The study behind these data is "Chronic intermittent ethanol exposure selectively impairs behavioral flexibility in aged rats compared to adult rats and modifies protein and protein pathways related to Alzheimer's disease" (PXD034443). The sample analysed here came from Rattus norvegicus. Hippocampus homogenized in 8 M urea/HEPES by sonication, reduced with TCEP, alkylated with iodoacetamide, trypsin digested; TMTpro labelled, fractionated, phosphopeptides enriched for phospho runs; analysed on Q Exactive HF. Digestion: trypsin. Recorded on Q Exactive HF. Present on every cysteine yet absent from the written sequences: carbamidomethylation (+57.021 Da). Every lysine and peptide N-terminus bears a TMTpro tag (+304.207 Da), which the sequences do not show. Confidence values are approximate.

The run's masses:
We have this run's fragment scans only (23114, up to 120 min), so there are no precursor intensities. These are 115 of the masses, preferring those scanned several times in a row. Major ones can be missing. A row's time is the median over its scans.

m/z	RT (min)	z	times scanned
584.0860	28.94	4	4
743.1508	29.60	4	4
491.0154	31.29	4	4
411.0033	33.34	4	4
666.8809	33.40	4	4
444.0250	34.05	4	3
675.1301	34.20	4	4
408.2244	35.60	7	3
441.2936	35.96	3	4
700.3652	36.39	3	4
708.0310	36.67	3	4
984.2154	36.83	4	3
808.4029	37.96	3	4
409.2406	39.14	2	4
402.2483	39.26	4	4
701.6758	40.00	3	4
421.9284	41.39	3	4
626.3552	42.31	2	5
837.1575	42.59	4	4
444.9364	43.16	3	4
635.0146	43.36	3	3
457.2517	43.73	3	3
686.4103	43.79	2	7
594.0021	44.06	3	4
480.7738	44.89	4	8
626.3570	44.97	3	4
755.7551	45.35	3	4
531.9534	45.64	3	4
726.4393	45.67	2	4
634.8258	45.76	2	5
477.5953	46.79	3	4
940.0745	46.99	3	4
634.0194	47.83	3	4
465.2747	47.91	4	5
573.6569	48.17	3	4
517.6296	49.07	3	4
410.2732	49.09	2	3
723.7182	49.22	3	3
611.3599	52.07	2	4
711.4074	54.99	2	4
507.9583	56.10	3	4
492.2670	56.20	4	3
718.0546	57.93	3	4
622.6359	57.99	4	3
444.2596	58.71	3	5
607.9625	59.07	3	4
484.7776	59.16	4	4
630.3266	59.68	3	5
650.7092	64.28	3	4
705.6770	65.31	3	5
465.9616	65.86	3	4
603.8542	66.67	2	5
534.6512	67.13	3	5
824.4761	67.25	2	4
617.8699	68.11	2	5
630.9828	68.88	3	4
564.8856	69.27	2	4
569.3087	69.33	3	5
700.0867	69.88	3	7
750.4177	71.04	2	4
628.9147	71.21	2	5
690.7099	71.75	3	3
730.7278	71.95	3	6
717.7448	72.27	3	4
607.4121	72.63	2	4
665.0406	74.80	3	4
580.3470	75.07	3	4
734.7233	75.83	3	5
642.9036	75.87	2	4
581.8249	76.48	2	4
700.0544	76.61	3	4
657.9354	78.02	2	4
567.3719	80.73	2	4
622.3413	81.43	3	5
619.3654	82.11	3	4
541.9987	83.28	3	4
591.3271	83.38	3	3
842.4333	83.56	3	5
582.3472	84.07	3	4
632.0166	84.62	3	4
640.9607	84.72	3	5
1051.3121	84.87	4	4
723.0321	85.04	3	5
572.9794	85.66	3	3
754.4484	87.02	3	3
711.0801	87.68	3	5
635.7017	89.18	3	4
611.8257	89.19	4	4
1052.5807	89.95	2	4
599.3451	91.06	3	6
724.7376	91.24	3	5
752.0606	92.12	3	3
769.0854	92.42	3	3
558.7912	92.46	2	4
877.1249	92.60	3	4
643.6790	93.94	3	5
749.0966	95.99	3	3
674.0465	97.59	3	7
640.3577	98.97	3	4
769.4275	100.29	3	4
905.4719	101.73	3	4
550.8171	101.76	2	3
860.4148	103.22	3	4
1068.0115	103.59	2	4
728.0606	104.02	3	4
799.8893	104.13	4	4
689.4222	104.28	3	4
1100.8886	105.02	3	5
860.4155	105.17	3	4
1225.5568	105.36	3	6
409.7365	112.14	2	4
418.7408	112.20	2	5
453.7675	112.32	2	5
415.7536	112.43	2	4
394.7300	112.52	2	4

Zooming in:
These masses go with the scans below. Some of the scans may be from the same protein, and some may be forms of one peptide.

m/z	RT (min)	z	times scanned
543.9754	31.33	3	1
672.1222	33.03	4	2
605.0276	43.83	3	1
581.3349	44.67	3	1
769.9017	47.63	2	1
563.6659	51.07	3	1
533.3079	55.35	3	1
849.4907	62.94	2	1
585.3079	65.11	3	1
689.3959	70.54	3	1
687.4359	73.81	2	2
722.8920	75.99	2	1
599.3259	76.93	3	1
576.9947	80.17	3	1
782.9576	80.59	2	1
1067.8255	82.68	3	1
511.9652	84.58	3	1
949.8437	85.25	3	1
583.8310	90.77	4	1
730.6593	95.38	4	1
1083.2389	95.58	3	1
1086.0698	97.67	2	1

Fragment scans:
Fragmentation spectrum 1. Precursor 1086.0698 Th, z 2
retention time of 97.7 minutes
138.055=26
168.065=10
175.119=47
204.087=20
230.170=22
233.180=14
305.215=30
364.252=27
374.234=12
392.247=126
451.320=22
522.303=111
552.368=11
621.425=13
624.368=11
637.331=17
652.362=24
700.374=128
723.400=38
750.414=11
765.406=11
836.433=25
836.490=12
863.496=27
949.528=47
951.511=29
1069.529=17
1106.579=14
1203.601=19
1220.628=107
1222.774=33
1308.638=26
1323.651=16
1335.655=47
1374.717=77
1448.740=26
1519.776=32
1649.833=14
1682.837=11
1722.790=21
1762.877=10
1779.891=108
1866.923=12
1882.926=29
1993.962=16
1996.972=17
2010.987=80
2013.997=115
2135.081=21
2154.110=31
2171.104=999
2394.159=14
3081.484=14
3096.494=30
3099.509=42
Assignments:
  175.12 y1
  522.30 y4
  637.33 y5
  750.41 y6
  863.50 y7
  1106.58 y9
  1220.63 y10
  1335.66 y11
  1448.74 y12
  1519.78 y13
  1682.84 y14
  1779.89 y15
  392.25 b1
  652.36 b3
  723.40 b4
  836.49 b5
  951.51 b6
  1308.64 b9
  1649.83 b12
  1203.60 y10-NH3
  1762.88 y15-NH3
  364.25 a1
  624.37 a3
  305.22 whole tag
Peptide call: SPYAIDNNELLDFLSR
ID confidence: 99%

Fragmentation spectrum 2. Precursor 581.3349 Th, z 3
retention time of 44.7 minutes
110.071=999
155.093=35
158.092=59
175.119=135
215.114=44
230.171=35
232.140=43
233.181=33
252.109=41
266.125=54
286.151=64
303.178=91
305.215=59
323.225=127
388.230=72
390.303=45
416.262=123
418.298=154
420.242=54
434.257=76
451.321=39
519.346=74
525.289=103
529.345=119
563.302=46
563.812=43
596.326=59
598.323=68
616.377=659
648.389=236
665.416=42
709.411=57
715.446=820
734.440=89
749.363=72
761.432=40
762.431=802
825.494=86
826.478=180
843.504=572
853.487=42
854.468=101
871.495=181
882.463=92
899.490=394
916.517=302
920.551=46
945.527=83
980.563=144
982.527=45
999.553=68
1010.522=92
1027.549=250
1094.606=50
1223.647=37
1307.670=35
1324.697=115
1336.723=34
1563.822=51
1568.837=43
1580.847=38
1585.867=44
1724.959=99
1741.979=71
Assignments: none made
Peptide call: unidentified

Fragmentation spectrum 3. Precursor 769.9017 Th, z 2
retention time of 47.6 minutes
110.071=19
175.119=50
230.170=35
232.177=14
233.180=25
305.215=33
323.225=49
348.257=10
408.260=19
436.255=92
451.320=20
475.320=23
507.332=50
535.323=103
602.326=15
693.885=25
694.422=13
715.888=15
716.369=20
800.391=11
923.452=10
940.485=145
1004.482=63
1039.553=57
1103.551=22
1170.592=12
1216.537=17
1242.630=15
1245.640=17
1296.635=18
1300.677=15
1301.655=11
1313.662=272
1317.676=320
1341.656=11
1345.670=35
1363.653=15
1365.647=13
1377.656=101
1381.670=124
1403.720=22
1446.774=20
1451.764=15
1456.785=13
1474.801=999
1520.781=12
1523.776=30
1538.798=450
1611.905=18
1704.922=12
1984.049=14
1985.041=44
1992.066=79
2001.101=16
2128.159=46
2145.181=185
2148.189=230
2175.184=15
Assignments:
  175.12 y1
  602.33 y6
  1004.48 y10
  1103.55 y11
  436.26 b1
  535.32 b2
  940.49 y10-CH4SO
  1039.55 y11-CH4SO
  408.26 a1
  507.33 a2
  1538.80 parent
  305.22 whole tag
Peptide call: MVPTGM(+15.99)GAGLER
ID confidence: 90%

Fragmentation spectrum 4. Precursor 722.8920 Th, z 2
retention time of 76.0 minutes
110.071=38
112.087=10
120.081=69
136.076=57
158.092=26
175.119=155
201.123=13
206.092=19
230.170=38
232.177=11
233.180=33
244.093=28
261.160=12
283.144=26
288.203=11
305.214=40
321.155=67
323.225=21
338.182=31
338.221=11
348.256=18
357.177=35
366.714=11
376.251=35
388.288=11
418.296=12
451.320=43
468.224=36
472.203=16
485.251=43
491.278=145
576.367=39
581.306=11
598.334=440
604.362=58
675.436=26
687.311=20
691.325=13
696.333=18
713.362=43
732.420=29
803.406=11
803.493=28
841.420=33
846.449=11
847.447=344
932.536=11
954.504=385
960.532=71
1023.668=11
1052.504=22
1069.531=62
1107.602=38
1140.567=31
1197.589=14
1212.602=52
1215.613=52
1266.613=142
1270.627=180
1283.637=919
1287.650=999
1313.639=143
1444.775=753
Assignments:
  175.12 y1
  338.18 y2
  485.25 y3
  598.33 y4
  713.36 y5
  841.42 y6
  954.50 y7
  1069.53 y8
  376.25 b1
  491.28 b2
  604.36 b3
  732.42 b4
  847.45 b5
  960.53 b6
  1107.60 b7
  158.09 y1-NH3
  321.16 y2-NH3
  468.22 y3-NH3
  581.31 y4-NH3
  696.33 y5-NH3
  1052.50 y8-NH3
  348.26 a1
  576.37 a3
  932.54 a6
  1444.78 parent
  357.18 int. DIQ
  472.20 int. DIQD
  112.09 immonium R-NH3
  120.08 immonium F
  136.08 immonium Y
  305.21 whole tag
Peptide call: ADIQDIFYR
ID confidence: 99%

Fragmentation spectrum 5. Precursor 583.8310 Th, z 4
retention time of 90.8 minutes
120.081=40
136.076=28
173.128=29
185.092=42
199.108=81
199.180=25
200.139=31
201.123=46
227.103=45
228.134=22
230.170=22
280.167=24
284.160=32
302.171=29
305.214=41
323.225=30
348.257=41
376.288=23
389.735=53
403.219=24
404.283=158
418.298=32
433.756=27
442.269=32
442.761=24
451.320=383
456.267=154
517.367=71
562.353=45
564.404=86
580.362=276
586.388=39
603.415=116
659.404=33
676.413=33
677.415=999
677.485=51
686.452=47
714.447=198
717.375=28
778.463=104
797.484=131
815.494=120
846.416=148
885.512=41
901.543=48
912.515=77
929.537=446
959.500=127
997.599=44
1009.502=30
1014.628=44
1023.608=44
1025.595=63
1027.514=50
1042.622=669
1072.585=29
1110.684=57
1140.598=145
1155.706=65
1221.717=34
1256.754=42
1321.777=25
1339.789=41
Assignments:
  451.32 y1
  580.36 y2
  677.42 y3
  778.46 y4
  389.74 y4++
  404.28 b1
  517.37 b2
  1027.51 b6
  1140.60 b7
  562.35 y2-H2O
  659.40 y3-H2O
  586.39 b3-H3PO4
  714.45 b4-H3PO4
  815.49 b5-H3PO4
  929.54 b6-H3PO4
  1009.50 b6-H2O
  1042.62 b7-H3PO4
  1155.71 b8-H3PO4
  1256.75 b9-H3PO4
  376.29 a1
  173.13 int. TV-CO
  199.11 int. TP
  200.14 int. NL-CO
  201.12 int. TV
  227.10 int. PE
  228.13 int. NL
  284.16 int. TTV-H2O
  302.17 int. TTV
  403.22 int. TTVT
  442.27 int. TNLI
  305.21 whole tag
Peptide call: VIS(+79.97)QTNLITTVTPEK
ID confidence: 95%

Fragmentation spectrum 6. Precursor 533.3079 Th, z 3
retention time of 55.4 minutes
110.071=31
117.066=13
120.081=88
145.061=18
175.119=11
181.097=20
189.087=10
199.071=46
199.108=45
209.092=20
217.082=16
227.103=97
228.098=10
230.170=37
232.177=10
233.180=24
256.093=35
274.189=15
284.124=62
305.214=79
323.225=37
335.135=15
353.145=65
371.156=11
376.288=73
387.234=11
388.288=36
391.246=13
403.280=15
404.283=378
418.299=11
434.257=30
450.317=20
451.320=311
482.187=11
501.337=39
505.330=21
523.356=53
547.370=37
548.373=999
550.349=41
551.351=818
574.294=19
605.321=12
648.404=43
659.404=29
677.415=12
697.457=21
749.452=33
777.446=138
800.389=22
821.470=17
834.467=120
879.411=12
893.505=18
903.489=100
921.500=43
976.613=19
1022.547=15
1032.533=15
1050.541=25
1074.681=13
Assignments:
  451.32 y1
  548.37 y2
  677.42 y3
  821.47 y5
  404.28 b1
  551.35 b2
  648.40 b3
  777.45 b4
  834.47 b5
  921.50 b6
  1050.54 b7
  659.40 y3-H2O
  903.49 b6-H2O
  1032.53 b7-H2O
  376.29 a1
  523.36 a2
  749.45 a4
  893.51 a6
  1022.55 a7
  117.07 int. GS-CO
  145.06 int. GS
  189.09 int. SE-CO
  199.07 int. SE-H2O
  199.11 int. PE-CO
  209.09 int. PE-H2O
  217.08 int. SE
  227.10 int. PE
  284.12 int. PEG
  371.16 int. PEGS
  120.08 immonium F
  305.21 whole tag
Peptide call: VFPEGSEPK
ID confidence: 99%

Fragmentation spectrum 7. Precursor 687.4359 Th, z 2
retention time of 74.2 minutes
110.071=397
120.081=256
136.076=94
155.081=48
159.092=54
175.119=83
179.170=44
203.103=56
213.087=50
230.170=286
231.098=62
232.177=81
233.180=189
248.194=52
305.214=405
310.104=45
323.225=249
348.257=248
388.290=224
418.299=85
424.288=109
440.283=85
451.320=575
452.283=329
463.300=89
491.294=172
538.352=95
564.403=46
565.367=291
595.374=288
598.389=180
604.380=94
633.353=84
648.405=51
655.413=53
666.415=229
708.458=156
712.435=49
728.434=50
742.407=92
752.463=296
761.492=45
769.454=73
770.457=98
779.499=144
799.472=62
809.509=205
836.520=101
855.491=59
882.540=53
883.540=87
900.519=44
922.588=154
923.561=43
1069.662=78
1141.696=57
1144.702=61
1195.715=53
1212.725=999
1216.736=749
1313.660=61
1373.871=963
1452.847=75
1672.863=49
Assignments:
  451.32 y1
  538.35 y2
  595.37 y3
  708.46 y4
  809.51 y5
  922.59 y6
  452.28 b1
  565.37 b2
  666.42 b3
  779.50 b4
  836.52 b5
  923.56 b6
  648.41 b3-H2O
  761.49 b4-H2O
  424.29 a1
  1373.87 parent
  120.08 immonium F
  305.21 whole tag
Peptide call: FLTLGSK
ID confidence: 99%

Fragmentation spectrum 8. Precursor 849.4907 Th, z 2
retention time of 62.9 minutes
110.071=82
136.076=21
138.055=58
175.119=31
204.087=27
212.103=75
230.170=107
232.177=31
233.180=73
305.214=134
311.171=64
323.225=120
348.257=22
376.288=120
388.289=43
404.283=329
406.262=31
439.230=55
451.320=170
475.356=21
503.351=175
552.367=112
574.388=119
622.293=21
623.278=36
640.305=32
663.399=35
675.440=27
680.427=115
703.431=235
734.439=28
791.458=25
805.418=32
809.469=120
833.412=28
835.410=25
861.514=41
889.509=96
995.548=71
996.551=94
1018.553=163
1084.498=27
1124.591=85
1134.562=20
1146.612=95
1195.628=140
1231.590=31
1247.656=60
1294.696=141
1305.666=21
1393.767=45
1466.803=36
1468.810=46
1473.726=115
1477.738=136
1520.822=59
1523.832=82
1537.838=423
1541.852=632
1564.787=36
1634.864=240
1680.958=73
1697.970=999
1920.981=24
Assignments:
  451.32 y1
  552.37 y2
  680.43 y3
  809.47 y4
  995.55 y5
  1124.59 y6
  1195.63 y7
  1294.70 y8
  404.28 b1
  503.35 b2
  574.39 b3
  703.43 b4
  889.51 b5
  1018.55 b6
  1146.61 b7
  1247.66 b8
  663.40 y3-NH3
  791.46 y4-H2O
  376.29 a1
  475.36 a2
  675.44 a4
  861.51 a5
  1697.97 parent
  305.21 whole tag
Peptide call: VVAEWEQTK
ID confidence: 99%

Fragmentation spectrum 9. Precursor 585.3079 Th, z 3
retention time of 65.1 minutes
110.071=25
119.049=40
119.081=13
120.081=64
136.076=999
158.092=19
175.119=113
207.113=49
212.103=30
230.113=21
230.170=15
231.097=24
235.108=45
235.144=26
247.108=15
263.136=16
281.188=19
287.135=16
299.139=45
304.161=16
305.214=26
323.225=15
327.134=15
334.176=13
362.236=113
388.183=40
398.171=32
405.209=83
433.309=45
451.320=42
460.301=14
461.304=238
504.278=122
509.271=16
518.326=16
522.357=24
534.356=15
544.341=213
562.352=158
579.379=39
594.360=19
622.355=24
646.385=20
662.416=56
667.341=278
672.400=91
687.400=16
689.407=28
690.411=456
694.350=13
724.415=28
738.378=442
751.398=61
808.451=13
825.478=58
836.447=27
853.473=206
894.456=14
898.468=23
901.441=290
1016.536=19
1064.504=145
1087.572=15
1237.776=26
Assignments:
  175.12 y1
  304.16 y2
  405.21 y3
  504.28 y4
  667.34 y5
  334.18 y5++
  738.38 y6
  901.44 y7
  1064.50 y8
  362.24 b1
  461.30 b2
  562.35 b3
  690.41 b4
  853.47 b5
  1016.54 b6
  1087.57 b7
  158.09 y1-NH3
  287.14 y2-NH3
  388.18 y3-NH3
  544.34 b3-H2O
  672.40 b4-H2O
  836.45 b5-NH3
  433.31 a2
  534.36 a3
  662.42 a4
  825.48 a5
  207.11 int. YA-CO
  212.10 int. TQ-H2O
  230.11 int. TQ
  231.10 int. TE
  235.11 int. YA
  299.14 int. YY-CO
  327.13 int. YY
  398.17 int. YYA
  136.08 immonium Y
  305.21 whole tag
Peptide call: GVTQYYAYVTER
ID confidence: 99%

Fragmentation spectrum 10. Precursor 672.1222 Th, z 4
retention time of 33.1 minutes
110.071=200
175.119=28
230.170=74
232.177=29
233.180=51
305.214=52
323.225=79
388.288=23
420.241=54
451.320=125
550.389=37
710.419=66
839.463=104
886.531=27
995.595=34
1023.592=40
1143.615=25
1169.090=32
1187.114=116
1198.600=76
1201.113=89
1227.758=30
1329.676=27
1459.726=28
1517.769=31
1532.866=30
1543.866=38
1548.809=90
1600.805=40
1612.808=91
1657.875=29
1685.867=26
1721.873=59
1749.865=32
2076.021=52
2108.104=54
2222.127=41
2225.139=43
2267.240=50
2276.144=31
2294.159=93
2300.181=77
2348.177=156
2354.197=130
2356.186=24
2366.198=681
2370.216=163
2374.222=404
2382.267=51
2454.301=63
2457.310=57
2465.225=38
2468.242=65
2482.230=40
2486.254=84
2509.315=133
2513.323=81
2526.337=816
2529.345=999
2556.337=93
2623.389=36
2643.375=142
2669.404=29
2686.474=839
Assignments:
  451.32 y1
  1227.76 y5
  420.24 b1
  1143.62 b4
  1329.68 b6
  305.21 whole tag
Peptide call: DCMKGEETENKK
ID confidence: 90%

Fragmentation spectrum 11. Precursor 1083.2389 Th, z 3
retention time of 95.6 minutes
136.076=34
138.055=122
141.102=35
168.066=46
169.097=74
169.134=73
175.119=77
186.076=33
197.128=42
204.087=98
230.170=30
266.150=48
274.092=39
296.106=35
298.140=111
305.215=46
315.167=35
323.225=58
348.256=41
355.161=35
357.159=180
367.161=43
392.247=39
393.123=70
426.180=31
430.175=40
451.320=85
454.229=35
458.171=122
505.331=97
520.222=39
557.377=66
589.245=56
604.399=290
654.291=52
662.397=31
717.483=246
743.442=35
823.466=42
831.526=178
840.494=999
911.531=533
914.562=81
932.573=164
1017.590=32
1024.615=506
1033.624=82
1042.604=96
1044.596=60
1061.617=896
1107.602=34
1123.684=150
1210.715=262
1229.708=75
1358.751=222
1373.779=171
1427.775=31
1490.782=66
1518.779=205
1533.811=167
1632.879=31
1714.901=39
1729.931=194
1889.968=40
Assignments:
  175.12 y1
  557.38 y5
  743.44 y7
  840.49 y8
  911.53 y9
  1024.62 y10
  1123.68 y11
  1210.72 y12
  1373.78 y13
  1533.81 y14
  1632.88 y15
  1729.93 y16
  1889.97 y17
  392.25 b1
  505.33 b2
  604.40 b3
  717.48 b4
  831.53 b5
  932.57 b6
  1061.62 b7
  1229.71 b9
  1358.75 b10
  1518.78 b11
  1714.90 b13
  823.47 y8-NH3
  914.56 b6-H2O
  1044.60 b7-NH3
  1033.62 a7
  1490.78 a11
  141.10 int. PA-CO
  169.10 int. PA
  169.13 int. PV-CO
  197.13 int. PV
  298.14 int. EPA
  355.16 int. APGE
  357.16 int. CPV
  454.23 int. PGEAV
  458.17 int. PAEC
  520.22 int. PVCY
  654.29 int. PAECPV
  136.08 immonium Y
  305.22 whole tag
Peptide call: SLVLNTEPAECPVCYSVLAPGEAVVLR
ID confidence: 99%

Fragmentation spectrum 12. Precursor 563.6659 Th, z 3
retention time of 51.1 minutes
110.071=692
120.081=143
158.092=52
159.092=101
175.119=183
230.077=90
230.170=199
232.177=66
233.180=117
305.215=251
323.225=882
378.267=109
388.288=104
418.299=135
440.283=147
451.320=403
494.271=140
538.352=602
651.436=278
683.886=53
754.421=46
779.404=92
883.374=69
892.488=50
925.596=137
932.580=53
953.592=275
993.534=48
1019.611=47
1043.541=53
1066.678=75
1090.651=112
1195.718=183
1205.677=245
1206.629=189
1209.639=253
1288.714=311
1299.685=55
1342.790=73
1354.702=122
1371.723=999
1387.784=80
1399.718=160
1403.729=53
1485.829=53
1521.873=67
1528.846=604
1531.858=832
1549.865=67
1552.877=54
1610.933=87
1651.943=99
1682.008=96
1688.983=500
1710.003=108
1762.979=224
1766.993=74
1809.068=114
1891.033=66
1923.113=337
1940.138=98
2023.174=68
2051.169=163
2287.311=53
Assignments: none made
Peptide call: unknown

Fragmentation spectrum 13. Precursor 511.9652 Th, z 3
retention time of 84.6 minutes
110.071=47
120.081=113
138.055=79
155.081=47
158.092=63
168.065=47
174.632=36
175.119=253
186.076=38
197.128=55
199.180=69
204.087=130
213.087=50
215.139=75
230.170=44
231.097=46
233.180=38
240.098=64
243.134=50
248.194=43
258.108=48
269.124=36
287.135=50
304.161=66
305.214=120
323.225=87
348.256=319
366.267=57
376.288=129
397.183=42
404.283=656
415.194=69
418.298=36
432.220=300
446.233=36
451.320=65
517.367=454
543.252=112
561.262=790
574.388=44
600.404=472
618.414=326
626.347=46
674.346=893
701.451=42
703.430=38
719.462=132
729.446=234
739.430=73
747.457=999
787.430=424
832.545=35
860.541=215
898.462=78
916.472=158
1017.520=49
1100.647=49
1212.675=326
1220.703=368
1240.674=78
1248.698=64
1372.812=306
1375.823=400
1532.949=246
Assignments:
  175.12 y1
  304.16 y2
  432.22 y3
  561.26 y4
  674.35 y5
  787.43 y6
  916.47 y7
  1017.52 y8
  404.28 b1
  517.37 b2
  618.41 b3
  747.46 b4
  860.54 b5
  158.09 y1-NH3
  287.14 y2-NH3
  415.19 y3-NH3
  543.25 y4-H2O
  898.46 y7-H2O
  600.40 b3-H2O
  729.45 b4-H2O
  376.29 a1
  719.46 a4
  832.55 a5
  197.13 int. LT-H2O
  213.09 int. TE-H2O
  215.14 int. LT
  231.10 int. TE
  240.10 int. EQ-H2O
  243.13 int. EL
  258.11 int. EQ
  305.21 whole tag
Peptide call: VLTELLEQER
ID confidence: 99%

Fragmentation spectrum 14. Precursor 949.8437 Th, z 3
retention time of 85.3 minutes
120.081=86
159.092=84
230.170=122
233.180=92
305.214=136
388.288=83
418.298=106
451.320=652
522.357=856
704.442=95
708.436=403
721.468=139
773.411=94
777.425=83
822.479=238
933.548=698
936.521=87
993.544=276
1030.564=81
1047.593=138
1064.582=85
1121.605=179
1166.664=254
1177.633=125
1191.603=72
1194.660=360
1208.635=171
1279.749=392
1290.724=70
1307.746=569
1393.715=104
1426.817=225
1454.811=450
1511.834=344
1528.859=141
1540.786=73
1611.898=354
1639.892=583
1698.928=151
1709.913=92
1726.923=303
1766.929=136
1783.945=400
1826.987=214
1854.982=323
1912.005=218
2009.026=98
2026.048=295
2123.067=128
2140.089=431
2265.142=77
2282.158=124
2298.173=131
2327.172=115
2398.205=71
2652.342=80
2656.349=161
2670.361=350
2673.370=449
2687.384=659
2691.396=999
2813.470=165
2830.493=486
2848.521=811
Assignments:
  451.32 y1
  522.36 y2
  708.44 y3
  822.48 y4
  936.52 y5
  993.54 y6
  1064.58 y7
  1121.61 y8
  1208.64 y9
  1393.72 y11
  1540.79 y12
  418.30 b1
  721.47 b3
  933.55 b5
  1047.59 b6
  1194.66 b7
  1307.75 b8
  1454.81 b9
  1511.83 b10
  1639.89 b11
  1726.92 b12
  1783.95 b13
  1854.98 b14
  1912.01 b15
  2026.05 b16
  2140.09 b17
  1191.60 y9-NH3
  2265.14 y18-H2O
  704.44 b3-NH3
  1030.56 b6-NH3
  1177.63 b7-NH3
  1290.72 b8-NH3
  1766.93 b13-NH3
  2009.03 b16-NH3
  2123.07 b17-NH3
  1166.66 a7
  1279.75 a8
  1426.82 a9
  1611.90 a11
  1698.93 a12
  1826.99 a14
  120.08 immonium F
  159.09 immonium W
  305.21 whole tag
Peptide call: LFRPDNFIFGQSGAGNNWAK
ID confidence: 99%

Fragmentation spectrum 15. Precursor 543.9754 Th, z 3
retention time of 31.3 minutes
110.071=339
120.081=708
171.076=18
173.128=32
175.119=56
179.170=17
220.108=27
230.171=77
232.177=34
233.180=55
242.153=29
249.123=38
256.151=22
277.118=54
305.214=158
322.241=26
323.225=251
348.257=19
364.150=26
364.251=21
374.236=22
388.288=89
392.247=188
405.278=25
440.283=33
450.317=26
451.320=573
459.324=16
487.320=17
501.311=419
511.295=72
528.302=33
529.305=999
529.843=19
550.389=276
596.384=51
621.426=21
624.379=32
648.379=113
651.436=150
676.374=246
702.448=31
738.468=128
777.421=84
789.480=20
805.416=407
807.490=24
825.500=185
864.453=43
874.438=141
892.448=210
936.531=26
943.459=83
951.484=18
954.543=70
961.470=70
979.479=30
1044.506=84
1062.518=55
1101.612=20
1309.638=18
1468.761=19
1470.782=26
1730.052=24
Assignments:
  451.32 y1
  550.39 y2
  651.44 y3
  738.47 y4
  825.50 y5
  954.54 y6
  1101.61 y7
  392.25 b1
  529.31 b2
  676.37 b3
  805.42 b4
  892.45 b5
  979.48 b6
  807.49 y5-H2O
  936.53 y6-H2O
  511.30 b2-H2O
  256.15 b2-H2O++
  874.44 b5-H2O
  961.47 b6-H2O
  1062.52 b7-H2O
  364.25 a1
  501.31 a2
  648.38 a3
  777.42 a4
  864.45 a5
  951.48 a6
  249.12 int. FE-CO
  277.12 int. FE
  364.15 int. FES
  110.07 immonium H
  120.08 immonium F
  305.21 whole tag
Peptide call: SHFESSTVK
ID confidence: 99%

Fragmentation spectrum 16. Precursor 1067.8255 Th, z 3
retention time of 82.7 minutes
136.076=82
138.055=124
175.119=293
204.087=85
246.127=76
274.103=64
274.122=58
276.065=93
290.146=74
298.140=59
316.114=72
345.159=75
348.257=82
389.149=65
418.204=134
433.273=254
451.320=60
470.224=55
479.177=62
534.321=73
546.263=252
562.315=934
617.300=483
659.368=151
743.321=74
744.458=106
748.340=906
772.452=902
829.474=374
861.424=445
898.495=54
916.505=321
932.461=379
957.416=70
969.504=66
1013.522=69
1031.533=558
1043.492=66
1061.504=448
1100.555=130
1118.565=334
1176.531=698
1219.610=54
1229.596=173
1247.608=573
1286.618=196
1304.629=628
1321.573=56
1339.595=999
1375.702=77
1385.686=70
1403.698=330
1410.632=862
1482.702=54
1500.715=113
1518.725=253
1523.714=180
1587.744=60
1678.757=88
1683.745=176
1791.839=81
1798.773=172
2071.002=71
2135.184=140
Assignments:
  175.12 y1
  290.15 y2
  418.20 y3
  546.26 y4
  617.30 y5
  748.34 y6
  861.42 y7
  932.46 y8
  1061.50 y9
  1176.53 y10
  1339.60 y11
  1410.63 y12
  1523.71 y13
  1683.75 y14
  1798.77 y15
  433.27 b1
  562.32 b2
  659.37 b3
  772.45 b4
  829.47 b5
  916.51 b6
  1031.53 b7
  1118.57 b8
  1247.61 b9
  1304.63 b10
  1403.70 b11
  1518.73 b12
  1678.76 b13
  1791.84 b14
  1043.49 y9-H2O
  1321.57 y11-H2O
  898.50 b6-H2O
  1013.52 b7-H2O
  1100.56 b8-H2O
  1229.60 b9-H2O
  1286.62 b10-H2O
  1385.69 b11-H2O
  1500.72 b12-H2O
  534.32 a2
  744.46 a4
  1219.61 a9
  1375.70 a11
  246.13 int. CL-CO
  274.10 int. SEG
  274.12 int. CL
  276.07 int. N(+0.98)C
  316.11 int. DEA
  345.16 int. CLA
  389.15 int. N(+0.98)CL
  470.22 int. PLGSD
  479.18 int. AYDE
  136.08 immonium Y
Peptide call: QEPLGSDSEGVN(+0.98)CLAYDEAIMAQQDR
ID confidence: 99%

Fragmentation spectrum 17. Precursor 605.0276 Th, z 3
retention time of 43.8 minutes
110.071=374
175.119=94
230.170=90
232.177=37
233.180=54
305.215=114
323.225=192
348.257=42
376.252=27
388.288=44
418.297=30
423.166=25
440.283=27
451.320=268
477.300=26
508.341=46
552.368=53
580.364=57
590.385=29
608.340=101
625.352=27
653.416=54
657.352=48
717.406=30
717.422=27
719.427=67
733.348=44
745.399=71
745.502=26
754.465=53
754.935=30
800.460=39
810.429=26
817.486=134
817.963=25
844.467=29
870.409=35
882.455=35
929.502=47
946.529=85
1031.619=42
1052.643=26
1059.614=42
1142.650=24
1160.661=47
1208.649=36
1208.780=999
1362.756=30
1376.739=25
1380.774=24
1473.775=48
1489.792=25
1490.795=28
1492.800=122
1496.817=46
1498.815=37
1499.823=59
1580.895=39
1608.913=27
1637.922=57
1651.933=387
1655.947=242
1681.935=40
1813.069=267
Assignments:
  451.32 y1
  552.37 y2
  653.42 y3
  754.47 y4
  817.49 b4
  946.53 b5
  1059.61 b6
  1160.66 b7
  1362.76 b9
  800.46 b4-NH3
  929.50 b5-NH3
  1142.65 b7-H2O
  1031.62 a6
  1813.07 parent
  305.22 whole tag
Peptide call: RLQDELTTTK
ID confidence: 99%

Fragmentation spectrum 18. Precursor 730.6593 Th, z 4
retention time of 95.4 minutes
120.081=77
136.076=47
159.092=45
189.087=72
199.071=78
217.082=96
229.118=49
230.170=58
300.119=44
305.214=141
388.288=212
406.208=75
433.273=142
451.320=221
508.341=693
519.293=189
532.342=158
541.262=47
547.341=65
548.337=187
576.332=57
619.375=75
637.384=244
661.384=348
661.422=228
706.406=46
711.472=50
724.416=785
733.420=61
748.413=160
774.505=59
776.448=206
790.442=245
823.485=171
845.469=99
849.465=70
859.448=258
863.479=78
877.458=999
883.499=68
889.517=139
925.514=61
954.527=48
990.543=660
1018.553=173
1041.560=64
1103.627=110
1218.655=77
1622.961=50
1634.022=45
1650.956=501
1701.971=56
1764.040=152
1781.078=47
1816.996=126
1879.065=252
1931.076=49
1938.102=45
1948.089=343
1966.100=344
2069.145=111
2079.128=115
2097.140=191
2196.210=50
Assignments:
  451.32 y1
  508.34 y2
  637.38 y3
  724.42 y4
  823.49 y5
  954.53 y6
  1041.56 y7
  1701.97 y10
  1817.00 y11
  433.27 b1
  532.34 b2
  661.38 b3
  748.41 b4
  877.46 b5
  990.54 b6
  1103.63 b7
  1218.66 b8
  1650.96 b9
  1764.04 b10
  1879.07 b11
  1966.10 b12
  2097.14 b13
  2196.21 b14
  619.38 y3-H2O
  706.41 y4-H2O
  859.45 b5-H2O
  1948.09 b12-H2O
  2079.13 b13-H2O
  849.47 a5
  1622.96 a9
  1938.10 a12
  2069.15 a13
  189.09 int. ES-CO
  199.07 int. ES-H2O
  217.08 int. ES
  229.12 int. VE
  548.34 int. DK
  661.42 int. IDK
  774.51 int. LIDK
  776.45 int. DKLD
  305.21 whole tag
Peptide call: QVESELIDKLDSMVSEGK
ID confidence: 99%

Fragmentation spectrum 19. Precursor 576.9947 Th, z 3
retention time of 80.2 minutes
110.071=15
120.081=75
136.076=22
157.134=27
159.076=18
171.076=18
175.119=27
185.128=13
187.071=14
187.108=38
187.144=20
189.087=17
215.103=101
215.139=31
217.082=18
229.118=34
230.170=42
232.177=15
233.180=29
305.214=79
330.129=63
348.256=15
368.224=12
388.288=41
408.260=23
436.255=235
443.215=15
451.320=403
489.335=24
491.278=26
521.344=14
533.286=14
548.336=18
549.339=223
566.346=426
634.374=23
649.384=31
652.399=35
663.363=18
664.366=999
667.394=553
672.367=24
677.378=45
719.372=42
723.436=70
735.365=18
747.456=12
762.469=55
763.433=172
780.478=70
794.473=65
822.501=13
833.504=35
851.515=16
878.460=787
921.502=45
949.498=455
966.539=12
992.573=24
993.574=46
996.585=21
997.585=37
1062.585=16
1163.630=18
Assignments:
  451.32 y1
  566.35 y2
  667.39 y3
  780.48 y4
  851.52 y5
  966.54 y6
  436.26 b1
  549.34 b2
  664.37 b3
  763.43 b4
  878.46 b5
  949.50 b6
  1062.59 b7
  1163.63 b8
  548.34 y2-H2O
  649.38 y3-H2O
  762.47 y4-H2O
  833.50 y5-H2O
  408.26 a1
  521.34 a2
  921.50 a6
  157.13 int. AL-CO
  159.08 int. DA-CO
  185.13 int. AL
  187.07 int. DA
  187.11 int. DV-CO
  187.14 int. LT-CO
  189.09 int. TD-CO
  215.10 int. DV
  215.14 int. LT
  217.08 int. TD
  229.12 int. ID
  330.13 int. DVD
  443.22 int. IDVD
  305.21 whole tag
Peptide call: MIDVDALTDK
ID confidence: 99%

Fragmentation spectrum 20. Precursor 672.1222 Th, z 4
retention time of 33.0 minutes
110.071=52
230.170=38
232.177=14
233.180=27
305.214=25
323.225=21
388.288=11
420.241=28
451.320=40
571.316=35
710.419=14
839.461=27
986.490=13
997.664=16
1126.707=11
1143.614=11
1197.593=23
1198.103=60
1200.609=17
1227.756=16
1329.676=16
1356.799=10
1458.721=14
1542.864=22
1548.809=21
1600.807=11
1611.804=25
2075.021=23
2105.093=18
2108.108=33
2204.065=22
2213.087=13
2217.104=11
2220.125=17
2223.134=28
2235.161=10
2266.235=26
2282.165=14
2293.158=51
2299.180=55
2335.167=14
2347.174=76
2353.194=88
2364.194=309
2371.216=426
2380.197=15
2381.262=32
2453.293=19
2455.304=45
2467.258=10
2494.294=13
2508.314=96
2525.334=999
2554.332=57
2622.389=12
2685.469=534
Same precursor as scan 10 and at about the same time. Recurring here: scan 10's b1, b4, b6, y1 and y5.
Assignments:
  451.32 y1
  997.66 y3
  1126.71 y4
  1227.76 y5
  1356.80 y6
  1542.86 y8
  2266.24 y11
  420.24 b1
  1143.61 b4
  1329.68 b6
  1458.72 b7
  2235.16 b11
  2685.47 parent
  305.21 whole tag
Peptide call: DCMKGEETENKK
ID confidence: 90%

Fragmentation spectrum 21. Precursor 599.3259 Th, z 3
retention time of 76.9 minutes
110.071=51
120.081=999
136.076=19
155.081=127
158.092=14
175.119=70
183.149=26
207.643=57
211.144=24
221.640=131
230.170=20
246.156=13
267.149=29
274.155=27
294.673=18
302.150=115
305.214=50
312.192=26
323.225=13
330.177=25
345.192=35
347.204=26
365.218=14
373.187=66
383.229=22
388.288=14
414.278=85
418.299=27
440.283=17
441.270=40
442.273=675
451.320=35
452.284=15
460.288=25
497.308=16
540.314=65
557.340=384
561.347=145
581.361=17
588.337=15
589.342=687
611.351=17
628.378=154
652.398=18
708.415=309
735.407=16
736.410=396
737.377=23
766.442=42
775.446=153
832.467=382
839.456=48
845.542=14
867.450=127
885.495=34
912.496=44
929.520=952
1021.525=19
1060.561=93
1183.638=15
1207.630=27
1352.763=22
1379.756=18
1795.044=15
Assignments:
  175.12 y1
  246.16 y2
  347.20 y3
  460.29 y4
  557.34 y5
  628.38 y6
  775.45 y7
  832.47 y8
  929.52 y9
  1060.56 y10
  1207.63 y11
  442.27 b1
  221.64 b1++
  589.34 b2
  736.41 b3
  867.45 b4
  1021.53 b6
  158.09 y1-NH3
  330.18 y3-NH3
  540.31 y5-NH3
  611.35 y6-NH3
  912.50 y9-NH3
  414.28 a1
  561.35 a2
  708.42 a3
  839.46 a4
  155.08 int. PG
  183.15 int. PL-CO
  211.14 int. PL
  302.15 int. PGF
  312.19 int. PLT
  373.19 int. PGFA
  383.23 int. APLT
  110.07 immonium H
  120.08 immonium F
  305.21 whole tag
Peptide call: HFFMPGFAPLTAR
ID confidence: 99%

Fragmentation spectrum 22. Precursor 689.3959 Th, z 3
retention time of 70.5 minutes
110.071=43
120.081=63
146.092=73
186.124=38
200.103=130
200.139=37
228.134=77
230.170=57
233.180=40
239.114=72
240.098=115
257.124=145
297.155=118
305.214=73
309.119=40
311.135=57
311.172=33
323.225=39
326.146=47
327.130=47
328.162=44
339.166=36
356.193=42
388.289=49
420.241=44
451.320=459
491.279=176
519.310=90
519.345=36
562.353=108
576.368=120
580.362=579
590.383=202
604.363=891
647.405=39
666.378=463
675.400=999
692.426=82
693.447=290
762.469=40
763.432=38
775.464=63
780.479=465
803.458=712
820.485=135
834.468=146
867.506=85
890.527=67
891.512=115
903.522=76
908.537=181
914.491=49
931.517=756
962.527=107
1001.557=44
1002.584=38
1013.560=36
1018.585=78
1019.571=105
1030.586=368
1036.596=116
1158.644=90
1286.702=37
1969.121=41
Assignments:
  451.32 y1
  580.36 y2
  693.45 y3
  780.48 y4
  908.54 y5
  1036.60 y6
  491.28 b2
  604.36 b3
  675.40 b4
  803.46 b5
  931.52 b6
  1030.59 b7
  1158.64 b8
  1286.70 b9
  562.35 y2-H2O
  762.47 y4-H2O
  890.53 y5-H2O
  891.51 y5-NH3
  1018.59 y6-H2O
  1019.57 y6-NH3
  914.49 b6-NH3
  1013.56 b7-NH3
  576.37 a3
  647.41 a4
  775.46 a5
  903.52 a6
  1002.58 a7
  200.10 int. AQ
  200.14 int. QV-CO
  228.13 int. QV
  257.12 int. QQ
  328.16 int. AQQ
  356.19 int. QQV
  305.21 whole tag
Peptide call: EGLAQQVQQSLEK
ID confidence: 99%

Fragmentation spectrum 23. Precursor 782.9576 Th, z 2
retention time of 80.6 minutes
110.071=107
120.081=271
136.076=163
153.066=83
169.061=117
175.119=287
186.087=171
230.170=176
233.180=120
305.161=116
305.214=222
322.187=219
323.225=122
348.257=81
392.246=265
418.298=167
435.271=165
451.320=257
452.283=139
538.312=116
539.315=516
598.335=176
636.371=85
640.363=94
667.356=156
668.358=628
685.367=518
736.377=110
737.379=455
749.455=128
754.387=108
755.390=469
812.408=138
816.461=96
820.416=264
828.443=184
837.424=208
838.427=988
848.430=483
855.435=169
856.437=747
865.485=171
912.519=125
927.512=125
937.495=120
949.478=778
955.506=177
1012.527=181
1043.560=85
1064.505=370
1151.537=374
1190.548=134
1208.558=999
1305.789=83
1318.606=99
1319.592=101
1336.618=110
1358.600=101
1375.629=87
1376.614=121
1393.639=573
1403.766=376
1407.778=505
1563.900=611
Assignments:
  451.32 y1
  816.46 y4
  418.30 b1
  636.37 b3
  749.46 b4
  912.52 b5
  1043.56 b6
  136.08 immonium Y
  305.21 whole tag
Peptide call: ISMLYMAK
ID confidence: 90%
Another precursor seems to contribute: SFESTVGQGSDTYSYIFR (3+, m/z 783.38): y1 175.12, y2 322.19, y3 435.27, b2 539.32, y4 598.34, b3 668.36, y5 685.37, b4 755.39, y6 848.43, b5 856.44, y7 949.48, b6 955.51, b7 1012.53, y8 1064.51, y9 1151.54, y10 1208.56, y11 1336.62, y12 1393.64

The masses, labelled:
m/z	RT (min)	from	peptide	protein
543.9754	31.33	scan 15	SHFESSTVK	Epb41l3
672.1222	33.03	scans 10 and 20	DCMKGEETENKK	Dock3
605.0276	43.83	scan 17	RLQDELTTTK	Ppp1r21
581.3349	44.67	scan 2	unlabelled	-
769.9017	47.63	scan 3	MVPTGM(+15.99)GAGLER	Hnrnpm
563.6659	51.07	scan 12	unlabelled	-
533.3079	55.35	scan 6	VFPEGSEPK	Otub1
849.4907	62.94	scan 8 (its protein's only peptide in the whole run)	VVAEWEQTK	Tmem130 (rests on one peptide)
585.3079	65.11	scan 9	GVTQYYAYVTER	Ddx6
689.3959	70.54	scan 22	EGLAQQVQQSLEK	Ppp1r21
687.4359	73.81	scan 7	FLTLGSK	Epb41l3
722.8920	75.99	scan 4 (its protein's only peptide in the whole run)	ADIQDIFYR	Mrps23 (rests on one peptide)
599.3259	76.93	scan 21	HFFMPGFAPLTAR	Tubb3
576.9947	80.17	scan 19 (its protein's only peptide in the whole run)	MIDVDALTDK	Xpnpep1 (rests on one peptide)
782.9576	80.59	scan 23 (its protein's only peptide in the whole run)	ISMLYMAK	Shtn1 (rests on one peptide)
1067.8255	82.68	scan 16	QEPLGSDSEGVN(+0.98)CLAYDEAIMAQQDR	Otub1
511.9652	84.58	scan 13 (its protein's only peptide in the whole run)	VLTELLEQER	Treacher Collins Franceschetti syndrome 1, homolog (Predicted), isoform CRA_a (A6IXE0) (rests on one peptide)
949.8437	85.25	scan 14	LFRPDNFIFGQSGAGNNWAK	Tubb3
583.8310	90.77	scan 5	VIS(+79.97)QTNLITTVTPEK	Epb41l3
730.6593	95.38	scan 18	QVESELIDKLDSMVSEGK	Dock3
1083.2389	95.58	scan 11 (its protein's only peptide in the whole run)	SLVLNTEPAECPVCYSVLAPGEAVVLR	Rbck1 (rests on one peptide)
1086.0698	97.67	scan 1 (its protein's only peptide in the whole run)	SPYAIDNNELLDFLSR	Mctp1 (rests on one peptide)

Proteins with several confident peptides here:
- Scans 5, 7 and 15: 3 peptides of Erythrocyte membrane protein band 4.1-like 3 (Epb41l3, A6KF70). These scans cover residues 402-408, 479-493 and 962-970 of its 1105 residues.
- Scans 6 and 16: 2 peptides of Ubiquitin thioesterase OTUB1 (Otub1, B2RYG6). These scans cover residues 11-36 and 248-256 of its 271 residues.
- Scans 10, 18 and 20: 2 peptides of Dedicator of cyto-kinesis 3 (Dock3, F1M4N6). These scans cover residues 1134-1151 and 1205-1216 of its 2071 residues.
- Scans 14 and 21: 2 peptides of Tubulin beta-3 chain (Tubb3, Q4QRB4). These scans cover residues 84-103 and 264-276 of its 450 residues.
- Scans 17 and 22: 2 peptides of Protein phosphatase 1 regulatory subunit 21 (Ppp1r21, F1LYZ8). These scans cover residues 559-571 and 726-735 of its 780 residues.